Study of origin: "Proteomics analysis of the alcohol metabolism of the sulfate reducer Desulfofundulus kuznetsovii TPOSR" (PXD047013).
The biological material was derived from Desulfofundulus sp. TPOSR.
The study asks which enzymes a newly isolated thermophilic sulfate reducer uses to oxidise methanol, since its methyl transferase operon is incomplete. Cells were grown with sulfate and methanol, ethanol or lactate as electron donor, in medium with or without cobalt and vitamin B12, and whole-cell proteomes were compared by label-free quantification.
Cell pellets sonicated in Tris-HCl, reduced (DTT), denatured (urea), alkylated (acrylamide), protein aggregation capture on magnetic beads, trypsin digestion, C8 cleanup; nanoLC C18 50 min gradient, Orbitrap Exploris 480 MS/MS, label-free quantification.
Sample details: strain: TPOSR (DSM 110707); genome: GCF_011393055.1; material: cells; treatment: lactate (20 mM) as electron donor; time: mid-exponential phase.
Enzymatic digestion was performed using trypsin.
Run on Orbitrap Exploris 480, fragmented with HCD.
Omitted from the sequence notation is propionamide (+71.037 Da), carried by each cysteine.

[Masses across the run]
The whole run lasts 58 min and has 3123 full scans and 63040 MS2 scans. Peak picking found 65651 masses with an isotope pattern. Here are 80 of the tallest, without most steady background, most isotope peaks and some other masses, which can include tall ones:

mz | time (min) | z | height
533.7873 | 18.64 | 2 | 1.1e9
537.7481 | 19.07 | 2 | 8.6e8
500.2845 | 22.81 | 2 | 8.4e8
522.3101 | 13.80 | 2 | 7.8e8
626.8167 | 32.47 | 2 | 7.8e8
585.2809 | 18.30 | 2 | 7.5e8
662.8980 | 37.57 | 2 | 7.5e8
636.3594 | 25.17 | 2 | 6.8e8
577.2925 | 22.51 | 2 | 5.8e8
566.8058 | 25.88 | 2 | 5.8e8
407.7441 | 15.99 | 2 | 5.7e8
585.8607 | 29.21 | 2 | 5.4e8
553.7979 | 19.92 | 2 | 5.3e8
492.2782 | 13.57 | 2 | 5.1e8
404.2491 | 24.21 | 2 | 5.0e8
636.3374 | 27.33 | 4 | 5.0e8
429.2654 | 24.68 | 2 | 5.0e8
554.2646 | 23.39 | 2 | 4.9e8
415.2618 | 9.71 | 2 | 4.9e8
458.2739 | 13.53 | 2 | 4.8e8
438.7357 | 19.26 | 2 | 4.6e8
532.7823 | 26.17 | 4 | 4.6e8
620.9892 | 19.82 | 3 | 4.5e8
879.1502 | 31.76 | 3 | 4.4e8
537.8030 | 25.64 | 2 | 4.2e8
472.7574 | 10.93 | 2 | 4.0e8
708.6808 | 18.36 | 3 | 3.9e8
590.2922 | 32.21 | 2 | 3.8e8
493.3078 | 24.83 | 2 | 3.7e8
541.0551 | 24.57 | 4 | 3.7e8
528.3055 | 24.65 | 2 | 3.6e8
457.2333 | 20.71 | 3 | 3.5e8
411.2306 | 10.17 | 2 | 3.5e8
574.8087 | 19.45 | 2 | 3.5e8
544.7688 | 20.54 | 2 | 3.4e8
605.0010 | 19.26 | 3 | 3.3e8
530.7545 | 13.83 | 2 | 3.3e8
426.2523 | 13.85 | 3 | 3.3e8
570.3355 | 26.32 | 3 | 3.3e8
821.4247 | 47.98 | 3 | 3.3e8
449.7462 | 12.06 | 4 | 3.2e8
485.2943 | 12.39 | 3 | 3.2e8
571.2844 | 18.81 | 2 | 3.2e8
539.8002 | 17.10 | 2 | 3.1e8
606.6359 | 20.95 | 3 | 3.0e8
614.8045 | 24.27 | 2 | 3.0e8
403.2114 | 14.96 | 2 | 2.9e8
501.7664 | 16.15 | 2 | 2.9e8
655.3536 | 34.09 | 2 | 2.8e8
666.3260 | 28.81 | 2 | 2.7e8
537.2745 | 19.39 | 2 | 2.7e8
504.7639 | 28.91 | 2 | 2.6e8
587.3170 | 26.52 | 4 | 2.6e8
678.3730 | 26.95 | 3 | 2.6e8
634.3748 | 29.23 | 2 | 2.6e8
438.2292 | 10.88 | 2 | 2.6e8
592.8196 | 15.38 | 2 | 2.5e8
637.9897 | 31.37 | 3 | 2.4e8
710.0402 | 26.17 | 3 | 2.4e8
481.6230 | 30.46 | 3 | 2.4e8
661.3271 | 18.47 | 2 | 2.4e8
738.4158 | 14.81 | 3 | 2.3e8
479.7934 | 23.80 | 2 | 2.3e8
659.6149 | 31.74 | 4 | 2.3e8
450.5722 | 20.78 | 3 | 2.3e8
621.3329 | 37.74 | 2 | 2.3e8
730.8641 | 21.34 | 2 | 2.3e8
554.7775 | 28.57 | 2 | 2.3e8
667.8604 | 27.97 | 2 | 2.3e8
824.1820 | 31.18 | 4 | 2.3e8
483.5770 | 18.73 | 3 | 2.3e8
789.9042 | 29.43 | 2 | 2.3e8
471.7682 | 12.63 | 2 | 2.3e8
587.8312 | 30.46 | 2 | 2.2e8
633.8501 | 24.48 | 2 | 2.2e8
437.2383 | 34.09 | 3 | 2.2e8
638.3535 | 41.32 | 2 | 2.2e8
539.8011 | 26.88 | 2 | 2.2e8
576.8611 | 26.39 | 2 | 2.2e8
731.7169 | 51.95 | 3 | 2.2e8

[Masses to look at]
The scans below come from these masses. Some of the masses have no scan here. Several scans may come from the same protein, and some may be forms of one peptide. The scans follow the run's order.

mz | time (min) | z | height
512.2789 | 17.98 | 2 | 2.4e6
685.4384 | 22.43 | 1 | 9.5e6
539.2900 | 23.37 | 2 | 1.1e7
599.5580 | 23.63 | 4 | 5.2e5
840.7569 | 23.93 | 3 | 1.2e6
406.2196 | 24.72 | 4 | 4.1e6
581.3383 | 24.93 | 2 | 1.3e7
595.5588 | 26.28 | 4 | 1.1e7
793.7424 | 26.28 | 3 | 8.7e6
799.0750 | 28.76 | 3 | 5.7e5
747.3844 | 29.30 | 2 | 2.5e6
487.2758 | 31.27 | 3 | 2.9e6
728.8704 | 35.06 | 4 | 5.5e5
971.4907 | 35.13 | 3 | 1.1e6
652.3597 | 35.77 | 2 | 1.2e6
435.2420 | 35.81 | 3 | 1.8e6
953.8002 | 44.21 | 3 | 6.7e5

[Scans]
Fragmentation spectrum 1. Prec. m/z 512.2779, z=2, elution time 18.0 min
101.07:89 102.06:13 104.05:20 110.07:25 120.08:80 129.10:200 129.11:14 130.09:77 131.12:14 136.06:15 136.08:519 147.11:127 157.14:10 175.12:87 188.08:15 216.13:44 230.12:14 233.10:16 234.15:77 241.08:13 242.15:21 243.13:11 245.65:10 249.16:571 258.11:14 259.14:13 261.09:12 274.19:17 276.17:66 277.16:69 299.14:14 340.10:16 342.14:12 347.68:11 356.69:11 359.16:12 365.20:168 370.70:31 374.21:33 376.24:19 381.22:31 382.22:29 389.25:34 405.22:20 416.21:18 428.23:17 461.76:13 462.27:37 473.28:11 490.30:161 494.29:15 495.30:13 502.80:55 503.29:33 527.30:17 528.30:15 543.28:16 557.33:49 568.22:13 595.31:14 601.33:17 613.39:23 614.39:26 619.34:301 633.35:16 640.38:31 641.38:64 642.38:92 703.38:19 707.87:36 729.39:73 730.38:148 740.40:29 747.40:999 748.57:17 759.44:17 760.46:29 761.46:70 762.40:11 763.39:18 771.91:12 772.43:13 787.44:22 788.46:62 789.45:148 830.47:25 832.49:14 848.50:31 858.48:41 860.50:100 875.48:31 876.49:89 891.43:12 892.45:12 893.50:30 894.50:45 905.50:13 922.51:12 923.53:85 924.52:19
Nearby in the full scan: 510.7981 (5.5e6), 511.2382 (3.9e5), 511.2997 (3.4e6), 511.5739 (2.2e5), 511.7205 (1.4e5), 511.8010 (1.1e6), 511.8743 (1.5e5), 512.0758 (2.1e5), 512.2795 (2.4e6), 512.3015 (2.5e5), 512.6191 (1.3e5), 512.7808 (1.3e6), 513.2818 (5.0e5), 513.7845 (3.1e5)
Match: YIQETLTR
Confidence: secure
Marked peaks:
mz,ion
175.12,y1
276.17,y2
389.25,y3
490.30,y4
245.65,y4(2+)
619.34,y5
747.40,y6
374.21,y6(2+)
860.50,y7
277.16,b2
405.22,b3
473.28,y4-NH3
601.33,y5-H2O
729.39,y6-H2O
365.20,y6-H2O(2+)
259.14,b2-H2O
730.38,b6-H2O
249.16,a2
230.12,int. QE-CO
242.15,int. IQ
258.11,int. QE
359.16,int. QET
101.07,imm. Q
102.06,imm. E
129.11,imm. R
136.08,imm. Y

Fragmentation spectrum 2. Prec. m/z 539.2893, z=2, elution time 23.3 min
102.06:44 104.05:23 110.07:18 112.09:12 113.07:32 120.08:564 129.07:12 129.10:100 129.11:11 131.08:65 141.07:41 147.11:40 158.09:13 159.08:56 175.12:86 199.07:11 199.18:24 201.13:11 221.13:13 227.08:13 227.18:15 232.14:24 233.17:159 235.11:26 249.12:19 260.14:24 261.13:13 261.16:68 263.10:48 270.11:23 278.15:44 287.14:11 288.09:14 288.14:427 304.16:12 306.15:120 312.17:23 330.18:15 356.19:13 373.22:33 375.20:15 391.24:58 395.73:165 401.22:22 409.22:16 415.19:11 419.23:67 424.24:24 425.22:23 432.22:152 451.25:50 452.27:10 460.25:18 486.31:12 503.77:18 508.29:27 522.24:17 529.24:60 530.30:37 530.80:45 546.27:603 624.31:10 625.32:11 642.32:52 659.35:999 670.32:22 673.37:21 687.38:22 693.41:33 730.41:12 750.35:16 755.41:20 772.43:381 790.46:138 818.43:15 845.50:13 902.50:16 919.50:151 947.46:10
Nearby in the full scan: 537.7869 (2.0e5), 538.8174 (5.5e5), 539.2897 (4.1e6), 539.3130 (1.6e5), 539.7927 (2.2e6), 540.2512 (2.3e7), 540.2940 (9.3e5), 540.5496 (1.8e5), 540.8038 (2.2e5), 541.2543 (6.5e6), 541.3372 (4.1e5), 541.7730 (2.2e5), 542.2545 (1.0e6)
Match: GTFIINGAER
Confidence: secure
Marked peaks:
mz,ion
175.12,y1
304.16,y2
375.20,y3
432.22,y4
546.27,y5
659.35,y6
330.18,y6(2+)
772.43,y7
919.50,y8
460.25,y8(2+)
159.08,b2
306.15,b3
419.23,b4
158.09,y1-NH3
287.14,y2-NH3
415.19,y4-NH3
529.24,y5-NH3
642.32,y6-NH3
755.41,y7-NH3
451.25,y8-H2O(2+)
141.07,b2-H2O
288.14,b3-H2O
401.22,b4-H2O
131.08,a2
278.15,a3
391.24,a4
129.07,int. GA
199.18,int. II-CO
221.13,int. TF-CO
227.18,int. II
233.17,int. FI-CO
249.12,int. TF
261.16,int. FI
356.19,int. INGA
102.06,imm. E
112.09,imm. R-NH3
120.08,imm. F
129.11,imm. R

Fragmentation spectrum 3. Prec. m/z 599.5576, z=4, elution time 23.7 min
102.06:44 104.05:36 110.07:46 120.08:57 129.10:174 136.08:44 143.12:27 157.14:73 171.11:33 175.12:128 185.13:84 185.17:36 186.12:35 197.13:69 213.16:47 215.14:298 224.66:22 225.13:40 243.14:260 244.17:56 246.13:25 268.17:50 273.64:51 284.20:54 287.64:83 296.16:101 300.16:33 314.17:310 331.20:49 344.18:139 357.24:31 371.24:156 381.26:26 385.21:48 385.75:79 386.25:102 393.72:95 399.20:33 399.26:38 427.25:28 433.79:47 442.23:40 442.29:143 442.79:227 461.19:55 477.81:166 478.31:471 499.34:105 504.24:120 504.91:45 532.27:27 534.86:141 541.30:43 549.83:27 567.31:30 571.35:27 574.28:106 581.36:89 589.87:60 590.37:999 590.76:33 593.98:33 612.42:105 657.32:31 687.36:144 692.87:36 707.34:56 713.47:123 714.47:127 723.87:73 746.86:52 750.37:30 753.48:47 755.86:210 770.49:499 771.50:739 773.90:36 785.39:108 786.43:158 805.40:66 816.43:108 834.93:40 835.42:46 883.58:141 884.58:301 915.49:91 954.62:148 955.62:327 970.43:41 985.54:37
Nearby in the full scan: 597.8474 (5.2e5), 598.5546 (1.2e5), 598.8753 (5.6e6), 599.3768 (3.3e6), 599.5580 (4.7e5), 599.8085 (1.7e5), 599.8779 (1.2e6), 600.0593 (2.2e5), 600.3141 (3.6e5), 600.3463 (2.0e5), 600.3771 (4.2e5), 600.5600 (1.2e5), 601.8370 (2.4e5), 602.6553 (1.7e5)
Match: HGHEILVVPTDKVDYM(+15.99)DVSPK
Confidence: secure
Marked peaks:
mz,ion
244.17,y2
331.20,y3
970.43,y8
707.34,y12(2+)
755.86,y13(2+)
504.24,y13(3+)
805.40,y14(2+)
461.19,b4
574.28,b5
287.64,b5(2+)
687.36,b6
344.18,b6(2+)
786.43,b7
393.72,b7(2+)
750.37,b20(3+)
129.10,y1-H2O
314.17,y3-NH3
746.86,y13-H2O(2+)
102.06,imm. E
104.05,imm. M
110.07,imm. H
136.08,imm. Y
Looks chimeric with: ELALGTIKPVR, 2+, precursor 598.88. Ions: y1 175.12, b2 243.14, y3 371.24, y4 499.34, y5 612.42, y6 713.47, y7 770.49, y8 883.58

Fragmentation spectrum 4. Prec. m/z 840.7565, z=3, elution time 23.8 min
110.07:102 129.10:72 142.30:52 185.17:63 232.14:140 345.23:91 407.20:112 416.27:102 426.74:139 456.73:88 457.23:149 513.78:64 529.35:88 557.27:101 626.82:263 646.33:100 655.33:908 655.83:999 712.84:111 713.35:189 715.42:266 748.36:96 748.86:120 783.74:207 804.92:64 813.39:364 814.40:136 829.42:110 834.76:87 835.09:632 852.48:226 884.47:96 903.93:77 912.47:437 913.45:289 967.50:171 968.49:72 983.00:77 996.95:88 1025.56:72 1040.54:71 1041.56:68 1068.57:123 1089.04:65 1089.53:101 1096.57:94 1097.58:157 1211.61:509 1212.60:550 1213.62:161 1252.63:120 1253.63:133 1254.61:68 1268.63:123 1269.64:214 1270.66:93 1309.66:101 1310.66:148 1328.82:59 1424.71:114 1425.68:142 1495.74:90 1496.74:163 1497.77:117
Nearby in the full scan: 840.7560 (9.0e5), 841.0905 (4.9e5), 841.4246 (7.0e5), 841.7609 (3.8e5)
Match: GDRVEAGQVIADGPSTDHGELALGR
Confidence: secure
Marked peaks:
mz,ion
232.14,y2
345.23,y3
416.27,y4
529.35,y5
715.42,y7
852.48,y8
426.74,y8(2+)
967.50,y9
1252.63,y12
626.82,y12(2+)
1309.66,y13
655.33,y13(2+)
1424.71,y14
712.84,y14(2+)
1495.74,y15
748.36,y15(2+)
804.92,y16(2+)
557.27,b5
813.39,b8
407.20,b8(2+)
912.47,b9
456.73,b9(2+)
1025.56,b10
1096.57,b11
1211.61,b12
1268.63,b13
646.33,y13-H2O(2+)
834.76,parent-H2O(3+)
835.09,parent-NH3(3+)
110.07,imm. H
655.83,y13(2+) 13C
748.86,y15(2+) 13C
1212.60,b12 13C
1253.63,y12 13C
1310.66,y13 13C
1496.74,y15 13C

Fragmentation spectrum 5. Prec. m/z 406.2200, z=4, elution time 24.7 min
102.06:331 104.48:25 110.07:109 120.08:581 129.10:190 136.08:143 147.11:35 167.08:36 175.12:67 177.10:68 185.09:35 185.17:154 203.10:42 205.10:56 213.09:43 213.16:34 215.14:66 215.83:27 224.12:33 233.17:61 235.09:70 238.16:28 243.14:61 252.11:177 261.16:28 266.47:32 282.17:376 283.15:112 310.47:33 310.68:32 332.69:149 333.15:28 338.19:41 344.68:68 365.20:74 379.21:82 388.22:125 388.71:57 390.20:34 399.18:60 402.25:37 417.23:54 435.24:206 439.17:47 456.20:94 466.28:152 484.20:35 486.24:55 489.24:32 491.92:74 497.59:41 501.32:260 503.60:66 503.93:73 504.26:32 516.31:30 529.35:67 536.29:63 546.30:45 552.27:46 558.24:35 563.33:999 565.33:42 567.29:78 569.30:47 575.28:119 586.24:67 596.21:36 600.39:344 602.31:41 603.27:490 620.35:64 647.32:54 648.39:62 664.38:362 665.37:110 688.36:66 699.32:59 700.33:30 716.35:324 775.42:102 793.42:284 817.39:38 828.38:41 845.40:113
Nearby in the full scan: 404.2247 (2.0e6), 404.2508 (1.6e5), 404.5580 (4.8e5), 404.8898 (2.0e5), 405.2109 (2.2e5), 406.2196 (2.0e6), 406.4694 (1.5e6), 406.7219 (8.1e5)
Match: INHFGFIETPYRK
Confidence: secure
Marked peaks:
mz,ion
147.11,y1
466.28,y3
563.33,y4
282.17,y4(2+)
664.38,y5
332.69,y5(2+)
793.42,y6
503.60,y12(3+)
365.20,b3
716.35,b6
129.10,y1-H2O
546.30,y4-NH3
775.42,y6-H2O
688.36,a6
177.10,int. FG-CO
205.10,int. FG
215.14,int. IE-CO
224.12,int. NH-CO
233.17,int. FI-CO
243.14,int. IE
252.11,int. NH
261.16,int. FI
390.20,int. FIE
399.18,int. NHF
417.23,int. PYR
456.20,int. NHFG
102.06,imm. E
110.07,imm. H
120.08,imm. F
136.08,imm. Y
503.93,y12(3+) 13C

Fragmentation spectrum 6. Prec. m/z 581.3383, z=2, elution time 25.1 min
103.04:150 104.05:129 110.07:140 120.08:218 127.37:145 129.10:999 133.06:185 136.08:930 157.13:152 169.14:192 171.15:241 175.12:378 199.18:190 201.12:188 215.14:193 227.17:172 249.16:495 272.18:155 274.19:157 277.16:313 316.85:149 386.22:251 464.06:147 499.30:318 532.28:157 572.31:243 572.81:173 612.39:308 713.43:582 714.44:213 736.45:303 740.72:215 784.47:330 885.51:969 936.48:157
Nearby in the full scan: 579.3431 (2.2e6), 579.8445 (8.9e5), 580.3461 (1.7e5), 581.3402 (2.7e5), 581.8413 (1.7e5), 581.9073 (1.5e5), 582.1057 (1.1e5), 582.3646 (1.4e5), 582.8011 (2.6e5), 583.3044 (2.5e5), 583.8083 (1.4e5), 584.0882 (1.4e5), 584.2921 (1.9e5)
Match: IYTATIIPNR
Confidence: secure
Marked peaks:
mz,ion
175.12,y1
386.22,y3
499.30,y4
612.39,y5
713.43,y6
784.47,y7
885.51,y8
277.16,b2
532.28,b5-H2O
249.16,a2
199.18,int. II-CO
215.14,int. TI
227.17,int. II
136.08,imm. Y

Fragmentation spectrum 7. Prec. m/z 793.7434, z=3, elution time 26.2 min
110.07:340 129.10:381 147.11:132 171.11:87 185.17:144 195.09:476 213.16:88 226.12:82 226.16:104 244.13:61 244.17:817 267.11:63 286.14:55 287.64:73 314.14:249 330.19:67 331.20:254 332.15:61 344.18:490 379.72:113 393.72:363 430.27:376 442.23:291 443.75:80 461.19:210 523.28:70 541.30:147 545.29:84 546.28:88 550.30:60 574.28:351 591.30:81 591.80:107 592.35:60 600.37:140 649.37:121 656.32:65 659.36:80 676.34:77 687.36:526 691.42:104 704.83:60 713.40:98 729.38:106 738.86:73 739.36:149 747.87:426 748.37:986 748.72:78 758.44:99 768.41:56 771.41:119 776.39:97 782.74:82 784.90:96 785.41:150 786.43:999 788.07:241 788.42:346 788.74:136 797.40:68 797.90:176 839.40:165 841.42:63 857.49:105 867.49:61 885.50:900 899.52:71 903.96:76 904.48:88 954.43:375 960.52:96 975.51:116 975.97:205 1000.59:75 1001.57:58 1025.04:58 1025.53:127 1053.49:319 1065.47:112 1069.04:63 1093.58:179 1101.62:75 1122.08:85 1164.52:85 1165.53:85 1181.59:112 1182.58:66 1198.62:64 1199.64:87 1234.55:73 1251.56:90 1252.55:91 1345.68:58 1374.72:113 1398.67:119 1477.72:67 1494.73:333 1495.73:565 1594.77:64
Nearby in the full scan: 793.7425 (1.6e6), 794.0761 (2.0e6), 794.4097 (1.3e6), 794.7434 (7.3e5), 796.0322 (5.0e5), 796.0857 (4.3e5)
Against scan 3, the neutral mass is about 15.99 Da lighter. The peaks in common include that scan's b5, b5(2+), b6, b6(2+), b7, b7(2+), y2 and y3. Shifted by that mass, divided by the ion's charge: scan 3's y8 to 954.43, y13(2+) to 747.87, y14(2+) to 797.40.
Match: HGHEILVVPTDKVDYMDVSPK
Confidence: secure
Marked peaks:
mz,ion
147.11,y1
244.17,y2
331.20,y3
430.27,y4
545.29,y5
676.34,y6
839.40,y7
954.43,y8
1053.49,y9
1181.59,y10
591.30,y10(2+)
1494.73,y13
747.87,y13(2+)
797.40,y14(2+)
195.09,b2
332.15,b3
461.19,b4
574.28,b5
287.64,b5(2+)
687.36,b6
344.18,b6(2+)
786.43,b7
393.72,b7(2+)
885.50,b8
1198.62,b11
713.40,b13(2+)
129.10,y1-H2O
226.16,y2-H2O
738.86,y13-H2O(2+)
739.36,y13-NH3(2+)
314.14,b3-H2O
768.41,b7-H2O
867.49,b8-H2O
546.28,a5
659.36,a6
758.44,a7
788.07,parent-NH3(3+)
185.17,int. LV-CO
213.16,int. LV
267.11,int. HE
442.23,int. PTDK
541.30,int. PTDKV
656.32,int. PTDKVD
110.07,imm. H
591.80,y10(2+) 13C
1495.73,y13 13C

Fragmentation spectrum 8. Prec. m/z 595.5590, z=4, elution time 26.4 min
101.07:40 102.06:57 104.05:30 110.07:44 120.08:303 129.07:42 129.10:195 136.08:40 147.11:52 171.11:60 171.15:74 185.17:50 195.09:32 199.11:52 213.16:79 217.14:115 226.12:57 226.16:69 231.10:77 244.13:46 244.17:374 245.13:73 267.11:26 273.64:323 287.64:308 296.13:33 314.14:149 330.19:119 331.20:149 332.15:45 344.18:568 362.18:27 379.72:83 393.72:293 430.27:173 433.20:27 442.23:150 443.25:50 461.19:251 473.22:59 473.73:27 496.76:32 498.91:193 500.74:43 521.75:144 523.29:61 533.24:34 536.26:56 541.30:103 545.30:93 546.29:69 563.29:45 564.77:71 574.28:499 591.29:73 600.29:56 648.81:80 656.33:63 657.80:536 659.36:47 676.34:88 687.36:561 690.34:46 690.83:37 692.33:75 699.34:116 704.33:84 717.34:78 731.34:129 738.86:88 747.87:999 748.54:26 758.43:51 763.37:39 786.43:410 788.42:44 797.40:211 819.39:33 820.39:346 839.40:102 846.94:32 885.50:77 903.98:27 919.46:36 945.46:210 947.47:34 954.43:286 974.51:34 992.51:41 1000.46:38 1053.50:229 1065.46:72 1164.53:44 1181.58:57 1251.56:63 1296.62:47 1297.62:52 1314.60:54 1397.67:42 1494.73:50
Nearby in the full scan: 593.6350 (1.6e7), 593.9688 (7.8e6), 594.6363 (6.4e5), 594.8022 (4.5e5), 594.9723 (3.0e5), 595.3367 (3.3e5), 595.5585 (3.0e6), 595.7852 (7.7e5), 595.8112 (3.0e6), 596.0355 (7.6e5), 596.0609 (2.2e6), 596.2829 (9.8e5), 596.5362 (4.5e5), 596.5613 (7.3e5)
The same neutral mass as scan 7, at another charge and at about the same time. Shared peaks include scan 7's y6, y7, y8, y9, y10, y10(2+), y13(2+) and y14(2+).
Match: HGHEILVVPTDKVDYMDVSPK
Confidence: secure
Marked peaks:
mz,ion
147.11,y1
244.17,y2
331.20,y3
430.27,y4
545.30,y5
676.34,y6
839.40,y7
954.43,y8
1053.50,y9
1181.58,y10
591.29,y10(2+)
1296.62,y11
648.81,y11(2+)
1397.67,y12
699.34,y12(2+)
747.87,y13(2+)
498.91,y13(3+)
797.40,y14(2+)
846.94,y15(2+)
195.09,b2
332.15,b3
461.19,b4
231.10,b4(2+)
574.28,b5
287.64,b5(2+)
687.36,b6
344.18,b6(2+)
786.43,b7
393.72,b7(2+)
885.50,b8
129.10,y1-H2O
226.16,y2-H2O
690.34,y12-H2O(2+)
690.83,y12-NH3(2+)
738.86,y13-H2O(2+)
314.14,b3-H2O
433.20,a4
659.36,a6
171.11,int. PT-CO
185.17,int. LV-CO
199.11,int. PT
213.16,int. LV
244.13,int. DK
442.23,int. PTDK
541.30,int. PTDKV
656.33,int. PTDKVD
102.06,imm. E
104.05,imm. M
110.07,imm. H
136.08,imm. Y
1297.62,y11 13C

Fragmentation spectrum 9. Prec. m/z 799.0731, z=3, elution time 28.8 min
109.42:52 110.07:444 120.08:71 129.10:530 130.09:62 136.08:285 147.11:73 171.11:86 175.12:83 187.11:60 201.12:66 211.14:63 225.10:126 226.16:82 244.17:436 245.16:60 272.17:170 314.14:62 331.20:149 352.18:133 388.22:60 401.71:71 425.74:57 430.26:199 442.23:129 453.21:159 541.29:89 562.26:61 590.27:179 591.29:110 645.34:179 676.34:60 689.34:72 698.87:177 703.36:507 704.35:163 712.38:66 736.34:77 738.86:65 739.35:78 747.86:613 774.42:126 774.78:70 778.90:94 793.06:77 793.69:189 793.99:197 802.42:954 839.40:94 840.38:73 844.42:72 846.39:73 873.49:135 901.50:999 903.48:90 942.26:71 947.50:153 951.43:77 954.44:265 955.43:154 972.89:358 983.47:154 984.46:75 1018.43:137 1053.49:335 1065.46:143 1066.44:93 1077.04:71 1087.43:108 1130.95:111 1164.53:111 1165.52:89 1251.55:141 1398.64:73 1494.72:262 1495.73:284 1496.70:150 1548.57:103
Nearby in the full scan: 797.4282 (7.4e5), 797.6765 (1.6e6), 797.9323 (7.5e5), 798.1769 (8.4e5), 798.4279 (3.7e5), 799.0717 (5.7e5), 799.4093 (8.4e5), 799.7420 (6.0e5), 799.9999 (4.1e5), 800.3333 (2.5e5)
Match: HGH(+15.99)EILVVPTDKVDYMDVSPK
Confidence: outside chance
Other candidates: H(+15.99)GHEILVVPTDKVDYMDVSPK (outside chance)
Marked peaks for the leading candidate:
mz,ion
147.11,y1
244.17,y2
331.20,y3
430.26,y4
676.34,y6
839.40,y7
954.44,y8
1053.49,y9
591.29,y10(2+)
1494.72,y13
747.86,y13(2+)
903.48,y16(2+)
590.27,b5
703.36,b6
352.18,b6(2+)
802.42,b7
401.71,b7(2+)
901.50,b8
778.90,b14(2+)
983.47,b17(2+)
129.10,y1-H2O
130.09,y1-NH3
226.16,y2-H2O
738.86,y13-H2O(2+)
739.35,y13-NH3(2+)
541.29,b10-H2O(2+)
712.38,b13-H2O(2+)
774.42,a7
873.49,a8
793.06,parent-H2O(3+)
187.11,int. VS
314.14,int. PTD
442.23,int. PTDK
110.07,imm. H
136.08,imm. Y
1495.73,y13 13C

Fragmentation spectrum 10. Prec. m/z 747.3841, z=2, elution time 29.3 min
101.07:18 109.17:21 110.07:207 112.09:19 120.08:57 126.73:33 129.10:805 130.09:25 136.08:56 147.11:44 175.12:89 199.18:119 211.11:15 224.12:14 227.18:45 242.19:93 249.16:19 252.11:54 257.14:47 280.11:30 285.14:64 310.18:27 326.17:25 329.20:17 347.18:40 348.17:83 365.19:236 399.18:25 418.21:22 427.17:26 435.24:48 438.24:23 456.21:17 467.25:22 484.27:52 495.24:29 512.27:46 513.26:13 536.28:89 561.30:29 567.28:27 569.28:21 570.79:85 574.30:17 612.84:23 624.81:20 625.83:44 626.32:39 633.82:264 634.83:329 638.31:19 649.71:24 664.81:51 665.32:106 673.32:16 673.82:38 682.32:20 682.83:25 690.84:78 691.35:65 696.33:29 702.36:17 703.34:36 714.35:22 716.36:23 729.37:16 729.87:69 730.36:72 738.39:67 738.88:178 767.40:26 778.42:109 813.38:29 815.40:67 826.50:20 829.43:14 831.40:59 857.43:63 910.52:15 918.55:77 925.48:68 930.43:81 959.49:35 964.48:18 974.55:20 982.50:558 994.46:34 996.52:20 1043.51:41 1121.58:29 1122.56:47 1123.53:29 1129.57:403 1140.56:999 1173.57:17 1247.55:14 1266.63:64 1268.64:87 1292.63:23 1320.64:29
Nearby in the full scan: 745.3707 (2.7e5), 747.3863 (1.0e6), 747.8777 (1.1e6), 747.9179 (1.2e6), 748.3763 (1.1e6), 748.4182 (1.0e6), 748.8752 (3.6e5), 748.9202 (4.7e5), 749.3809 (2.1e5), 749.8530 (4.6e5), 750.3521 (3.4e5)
Compared with scan 5, the neutral mass is about 128.10 Da lighter. Shared peaks include that scan's b3 and b6. Moved by the same mass: that scan's y4 to 435.24 (y3 here), y5 to 536.28 (y4 here), y6 to 665.32 (y5 here).
Match: INHFGFIETPYR
Confidence: secure
Marked peaks:
mz,ion
175.12,y1
435.24,y3
536.28,y4
665.32,y5
778.42,y6
925.48,y7
982.50,y8
1129.57,y9
1266.63,y10
633.82,y10(2+)
690.84,y11(2+)
365.19,b3
512.27,b4
569.28,b5
716.36,b6
829.43,b7
418.21,y3-NH3
964.48,y8-H2O
624.81,y10-H2O(2+)
682.32,y11-NH3(2+)
211.11,b2-NH3
347.18,b3-H2O
348.17,b3-NH3
495.24,b4-NH3
484.27,a4
738.39,parent-H2O(2+)
738.88,parent-NH3(2+)
399.18,int. NHF
110.07,imm. H
112.09,imm. R-NH3
120.08,imm. F
136.08,imm. Y

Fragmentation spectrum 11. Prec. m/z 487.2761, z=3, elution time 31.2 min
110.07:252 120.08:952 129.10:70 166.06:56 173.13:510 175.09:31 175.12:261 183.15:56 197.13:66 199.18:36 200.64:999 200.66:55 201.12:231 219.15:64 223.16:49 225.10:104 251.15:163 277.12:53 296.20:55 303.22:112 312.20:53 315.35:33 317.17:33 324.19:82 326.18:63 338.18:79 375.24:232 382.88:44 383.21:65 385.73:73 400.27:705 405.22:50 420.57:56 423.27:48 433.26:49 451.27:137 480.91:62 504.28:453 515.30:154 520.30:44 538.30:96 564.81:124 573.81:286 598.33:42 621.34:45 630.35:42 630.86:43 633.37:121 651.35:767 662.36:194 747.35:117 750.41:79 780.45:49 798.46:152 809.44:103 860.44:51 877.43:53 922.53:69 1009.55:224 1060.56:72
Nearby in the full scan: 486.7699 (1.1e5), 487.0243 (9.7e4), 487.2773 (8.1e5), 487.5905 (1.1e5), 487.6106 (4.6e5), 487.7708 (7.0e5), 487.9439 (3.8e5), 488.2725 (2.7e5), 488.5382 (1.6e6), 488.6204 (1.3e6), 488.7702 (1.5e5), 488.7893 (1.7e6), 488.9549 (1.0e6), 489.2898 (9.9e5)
Match: SLLHSLFFDPKR
Confidence: secure
Marked peaks:
mz,ion
175.12,y1
303.22,y2
400.27,y3
200.64,y3(2+)
515.30,y4
662.36,y5
809.44,y6
405.22,y6(2+)
922.53,y7
1009.55,y8
573.81,y9(2+)
382.88,y9(3+)
630.35,y10(2+)
420.57,y10(3+)
201.12,b2
451.27,b4
538.30,b5
798.46,b7
1060.56,b9
564.81,y9-H2O(2+)
621.34,y10-H2O(2+)
296.20,b3-H2O
433.26,b4-H2O
520.30,b5-H2O
633.37,b6-H2O
780.45,b7-H2O
173.13,a2
423.27,a4
223.16,int. LH-CO
225.10,int. HS
251.15,int. LH
338.18,int. LHS
110.07,imm. H
120.08,imm. F

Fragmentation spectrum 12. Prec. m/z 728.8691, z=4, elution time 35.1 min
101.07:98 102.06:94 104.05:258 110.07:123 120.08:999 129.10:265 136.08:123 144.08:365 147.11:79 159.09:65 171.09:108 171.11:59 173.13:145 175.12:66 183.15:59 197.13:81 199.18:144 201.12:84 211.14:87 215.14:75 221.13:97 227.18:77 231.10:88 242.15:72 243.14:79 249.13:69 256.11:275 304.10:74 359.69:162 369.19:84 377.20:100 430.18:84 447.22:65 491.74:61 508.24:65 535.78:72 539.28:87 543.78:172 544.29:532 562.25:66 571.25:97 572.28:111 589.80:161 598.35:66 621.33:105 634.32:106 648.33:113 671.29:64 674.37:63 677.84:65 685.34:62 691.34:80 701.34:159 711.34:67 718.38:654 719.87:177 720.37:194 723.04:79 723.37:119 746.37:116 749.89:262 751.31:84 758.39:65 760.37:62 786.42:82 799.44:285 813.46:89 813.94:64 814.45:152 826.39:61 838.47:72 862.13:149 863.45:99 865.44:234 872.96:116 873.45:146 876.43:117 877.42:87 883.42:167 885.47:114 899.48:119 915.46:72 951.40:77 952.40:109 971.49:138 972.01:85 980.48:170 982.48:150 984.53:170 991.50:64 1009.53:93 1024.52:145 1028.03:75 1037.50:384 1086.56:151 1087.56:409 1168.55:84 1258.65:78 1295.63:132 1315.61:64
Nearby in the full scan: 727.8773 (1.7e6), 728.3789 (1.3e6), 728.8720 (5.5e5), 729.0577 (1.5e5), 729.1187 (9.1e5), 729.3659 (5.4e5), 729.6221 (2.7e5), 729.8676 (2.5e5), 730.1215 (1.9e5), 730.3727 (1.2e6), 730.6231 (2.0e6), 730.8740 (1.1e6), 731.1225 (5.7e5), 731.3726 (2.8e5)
Match: LINKETGEVKEQEVFMGDFPLMTEK
Confidence: secure
Marked peaks:
mz,ion
147.11,y1
377.20,y3
508.24,y4
621.33,y5
718.38,y6
359.69,y6(2+)
865.44,y7
980.48,y8
1037.50,y9
1168.55,y10
1315.61,y11
227.18,b2
598.35,b5
885.47,b8
984.53,b9
749.89,b13(2+)
799.44,b14(2+)
872.96,b15(2+)
1024.52,b18(2+)
129.10,y1-H2O
701.34,y6-NH3
199.18,a2
971.49,parent(3+)
304.10,int. MGD
101.07,imm. Q
102.06,imm. E
104.05,imm. M
120.08,imm. F

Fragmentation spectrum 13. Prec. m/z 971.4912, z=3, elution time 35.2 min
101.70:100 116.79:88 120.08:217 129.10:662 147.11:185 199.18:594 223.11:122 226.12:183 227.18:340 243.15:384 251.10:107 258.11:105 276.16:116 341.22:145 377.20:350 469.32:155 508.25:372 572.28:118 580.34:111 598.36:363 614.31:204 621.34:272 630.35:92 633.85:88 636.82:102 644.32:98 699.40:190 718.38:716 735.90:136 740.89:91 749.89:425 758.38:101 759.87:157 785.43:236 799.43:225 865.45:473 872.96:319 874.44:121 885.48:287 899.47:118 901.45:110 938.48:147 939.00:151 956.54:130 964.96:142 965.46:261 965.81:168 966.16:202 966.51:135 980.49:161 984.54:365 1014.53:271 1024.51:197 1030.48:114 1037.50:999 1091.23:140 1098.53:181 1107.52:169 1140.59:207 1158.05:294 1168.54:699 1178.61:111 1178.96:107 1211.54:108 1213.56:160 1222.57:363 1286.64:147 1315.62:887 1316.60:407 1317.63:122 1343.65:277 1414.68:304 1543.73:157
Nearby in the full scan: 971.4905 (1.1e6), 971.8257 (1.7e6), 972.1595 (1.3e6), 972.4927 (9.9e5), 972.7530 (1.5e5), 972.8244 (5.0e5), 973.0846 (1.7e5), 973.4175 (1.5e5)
The same neutral mass as scan 12, in a different charge state and at about the same time. Recurring here: scan 12's y3, y4, y6, y7, y8, y9, y10 and y11.
Match: LINKETGEVKEQEVFMGDFPLMTEK
Confidence: secure
Marked peaks:
mz,ion
147.11,y1
276.16,y2
377.20,y3
508.25,y4
718.38,y6
865.45,y7
980.49,y8
1037.50,y9
1168.54,y10
1315.62,y11
1414.68,y12
1543.73,y13
964.96,y16(2+)
1107.52,y19(2+)
1158.05,y20(2+)
1222.57,y21(2+)
1286.64,y22(2+)
1343.65,y23(2+)
227.18,b2
341.22,b3
469.32,b4
598.36,b5
699.40,b6
885.48,b8
984.54,b9
621.34,b11(2+)
749.89,b13(2+)
799.43,b14(2+)
872.96,b15(2+)
938.48,b16(2+)
1024.51,b18(2+)
129.10,y1-H2O
1098.53,y19-H2O(2+)
1213.56,y21-H2O(2+)
580.34,b5-H2O
740.89,b13-H2O(2+)
199.18,a2
965.81,parent-NH3(3+)
243.15,int. NK
258.11,int. EQ
120.08,imm. F
965.46,y16(2+) 13C

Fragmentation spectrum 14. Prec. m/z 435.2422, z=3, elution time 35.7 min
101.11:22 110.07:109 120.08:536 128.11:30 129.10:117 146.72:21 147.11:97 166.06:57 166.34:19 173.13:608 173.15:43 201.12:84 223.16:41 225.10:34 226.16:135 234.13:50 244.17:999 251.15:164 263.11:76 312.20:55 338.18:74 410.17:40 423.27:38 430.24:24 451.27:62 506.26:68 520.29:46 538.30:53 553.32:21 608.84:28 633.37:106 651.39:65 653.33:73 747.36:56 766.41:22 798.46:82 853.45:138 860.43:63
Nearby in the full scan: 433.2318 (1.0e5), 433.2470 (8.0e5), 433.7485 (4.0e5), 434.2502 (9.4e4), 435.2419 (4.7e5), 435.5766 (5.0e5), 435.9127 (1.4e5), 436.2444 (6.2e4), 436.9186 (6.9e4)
Compared with scan 11, the neutral mass is about 156.10 Da lighter. The peaks in common include scan 11's b2, b4, b5 and b7. Shifted by that mass: scan 11's y2 to 147.11 (y1 here), y3 to 244.17 (y2 here), y5 to 506.26 (y4 here), y6 to 653.33 (y5 here), y7 to 766.41 (y6 here).
Match: SLLHSLFFDPK
Confidence: secure
Marked peaks:
mz,ion
147.11,y1
244.17,y2
506.26,y4
653.33,y5
766.41,y6
853.45,y7
608.84,y10(2+)
201.12,b2
451.27,b4
538.30,b5
651.39,b6
798.46,b7
129.10,y1-H2O
226.16,y2-H2O
520.29,b5-H2O
633.37,b6-H2O
173.13,a2
423.27,a4
223.16,int. LH-CO
225.10,int. HS
251.15,int. LH
263.11,int. FD
338.18,int. LHS
410.17,int. FFD
101.11,imm. K
110.07,imm. H
120.08,imm. F

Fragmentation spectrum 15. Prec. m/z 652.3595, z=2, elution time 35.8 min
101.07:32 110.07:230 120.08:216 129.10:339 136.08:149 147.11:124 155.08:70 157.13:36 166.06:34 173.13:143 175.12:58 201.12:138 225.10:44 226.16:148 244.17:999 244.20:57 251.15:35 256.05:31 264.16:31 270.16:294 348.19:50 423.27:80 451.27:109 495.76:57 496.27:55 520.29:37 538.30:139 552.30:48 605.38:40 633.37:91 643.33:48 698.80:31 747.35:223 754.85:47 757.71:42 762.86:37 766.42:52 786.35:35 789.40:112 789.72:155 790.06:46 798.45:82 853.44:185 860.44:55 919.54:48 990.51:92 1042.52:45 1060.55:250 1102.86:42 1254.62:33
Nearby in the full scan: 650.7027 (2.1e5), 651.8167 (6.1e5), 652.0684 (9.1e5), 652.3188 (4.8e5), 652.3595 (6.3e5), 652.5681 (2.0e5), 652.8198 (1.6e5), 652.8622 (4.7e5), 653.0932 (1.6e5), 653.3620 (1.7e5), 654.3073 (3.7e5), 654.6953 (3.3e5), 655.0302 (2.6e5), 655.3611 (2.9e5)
Same neutral mass as scan 14, in a different charge state and at about the same time. The peaks in common include scan 14's b2, b4, b5, b7, y1, y2, y6 and y7.
Match: SLLHSLFFDPK
Confidence: secure
Marked peaks:
mz,ion
147.11,y1
244.17,y2
766.42,y6
853.44,y7
990.51,y8
495.76,y8(2+)
552.30,y9(2+)
201.12,b2
451.27,b4
538.30,b5
798.45,b7
1060.55,b9
129.10,y1-H2O
226.16,y2-H2O
520.29,b5-H2O
633.37,b6-H2O
1042.52,b9-H2O
173.13,a2
423.27,a4
225.10,int. HS
251.15,int. LH
348.19,int. SLF
110.07,imm. H
120.08,imm. F

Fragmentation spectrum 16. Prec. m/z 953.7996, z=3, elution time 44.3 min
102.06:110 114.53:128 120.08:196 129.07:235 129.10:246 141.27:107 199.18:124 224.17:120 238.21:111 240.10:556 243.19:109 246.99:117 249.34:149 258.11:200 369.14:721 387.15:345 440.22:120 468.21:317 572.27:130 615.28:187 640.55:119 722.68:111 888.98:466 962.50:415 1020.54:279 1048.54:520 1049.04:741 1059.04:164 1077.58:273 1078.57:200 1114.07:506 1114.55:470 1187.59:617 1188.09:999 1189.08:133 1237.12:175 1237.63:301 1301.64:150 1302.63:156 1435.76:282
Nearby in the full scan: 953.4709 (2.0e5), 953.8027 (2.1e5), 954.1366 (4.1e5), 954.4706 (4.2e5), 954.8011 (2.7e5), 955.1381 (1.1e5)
Match: EQEVFMGDFPLMTEKGTFIINGAER
Confidence: probable
Marked peaks:
mz,ion
1020.54,y9
1077.58,y10
1435.76,y13
888.98,y16(2+)
962.50,y17(2+)
1048.54,y19(2+)
1187.59,y21(2+)
1237.12,y22(2+)
1301.64,y23(2+)
258.11,b2
387.15,b3
240.10,b2-H2O
369.14,b3-H2O
468.21,b4-H2O
615.28,b5-H2O
102.06,a1
129.07,int. GA
120.08,imm. F
1049.04,y19(2+) 13C
1188.09,y21(2+) 13C
1237.63,y22(2+) 13C

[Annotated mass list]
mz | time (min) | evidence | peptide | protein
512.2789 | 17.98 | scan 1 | YIQETLTR | rpoB
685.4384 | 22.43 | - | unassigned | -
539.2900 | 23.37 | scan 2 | GTFIINGAER | rpoB
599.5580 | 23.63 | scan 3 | HGHEILVVPTDKVDYM(+15.99)DVSPK | rpoB
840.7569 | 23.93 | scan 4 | GDRVEAGQVIADGPSTDHGELALGR | rpoB
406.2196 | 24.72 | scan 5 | INHFGFIETPYRK | rpoB
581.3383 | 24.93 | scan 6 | IYTATIIPNR | rpoB
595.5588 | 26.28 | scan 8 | HGHEILVVPTDKVDYMDVSPK | rpoB
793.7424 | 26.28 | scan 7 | HGHEILVVPTDKVDYMDVSPK | rpoB
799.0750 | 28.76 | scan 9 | HGH(+15.99)EILVVPTDKVDYMDVSPK (only a guess) | rpoB, if the peptide is right
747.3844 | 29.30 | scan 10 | INHFGFIETPYR | rpoB
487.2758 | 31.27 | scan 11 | SLLHSLFFDPKR | rpoB
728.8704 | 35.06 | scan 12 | LINKETGEVKEQEVFMGDFPLMTEK | rpoB
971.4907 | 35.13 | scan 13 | LINKETGEVKEQEVFMGDFPLMTEK | rpoB
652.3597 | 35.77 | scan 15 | SLLHSLFFDPK | rpoB
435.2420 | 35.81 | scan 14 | SLLHSLFFDPK | rpoB
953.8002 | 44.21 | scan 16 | EQEVFMGDFPLMTEKGTFIINGAER | rpoB

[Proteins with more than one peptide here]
- Scans 1, 2, 3, 4, 5, 6, 7, 8, 10, 11, 12, 13, 14, 15 and 16: 11 peptides of DNA-directed RNA polymerase subunit beta (rpoB, A0A1M6LZP6, Desulfofundulus thermosubterraneus). These scans cover residues 95-129, 154-163, 213-220, 250-261, 473-485, 532-552 and 661-685 of its 1151 residues. Scan 9 may belong here too.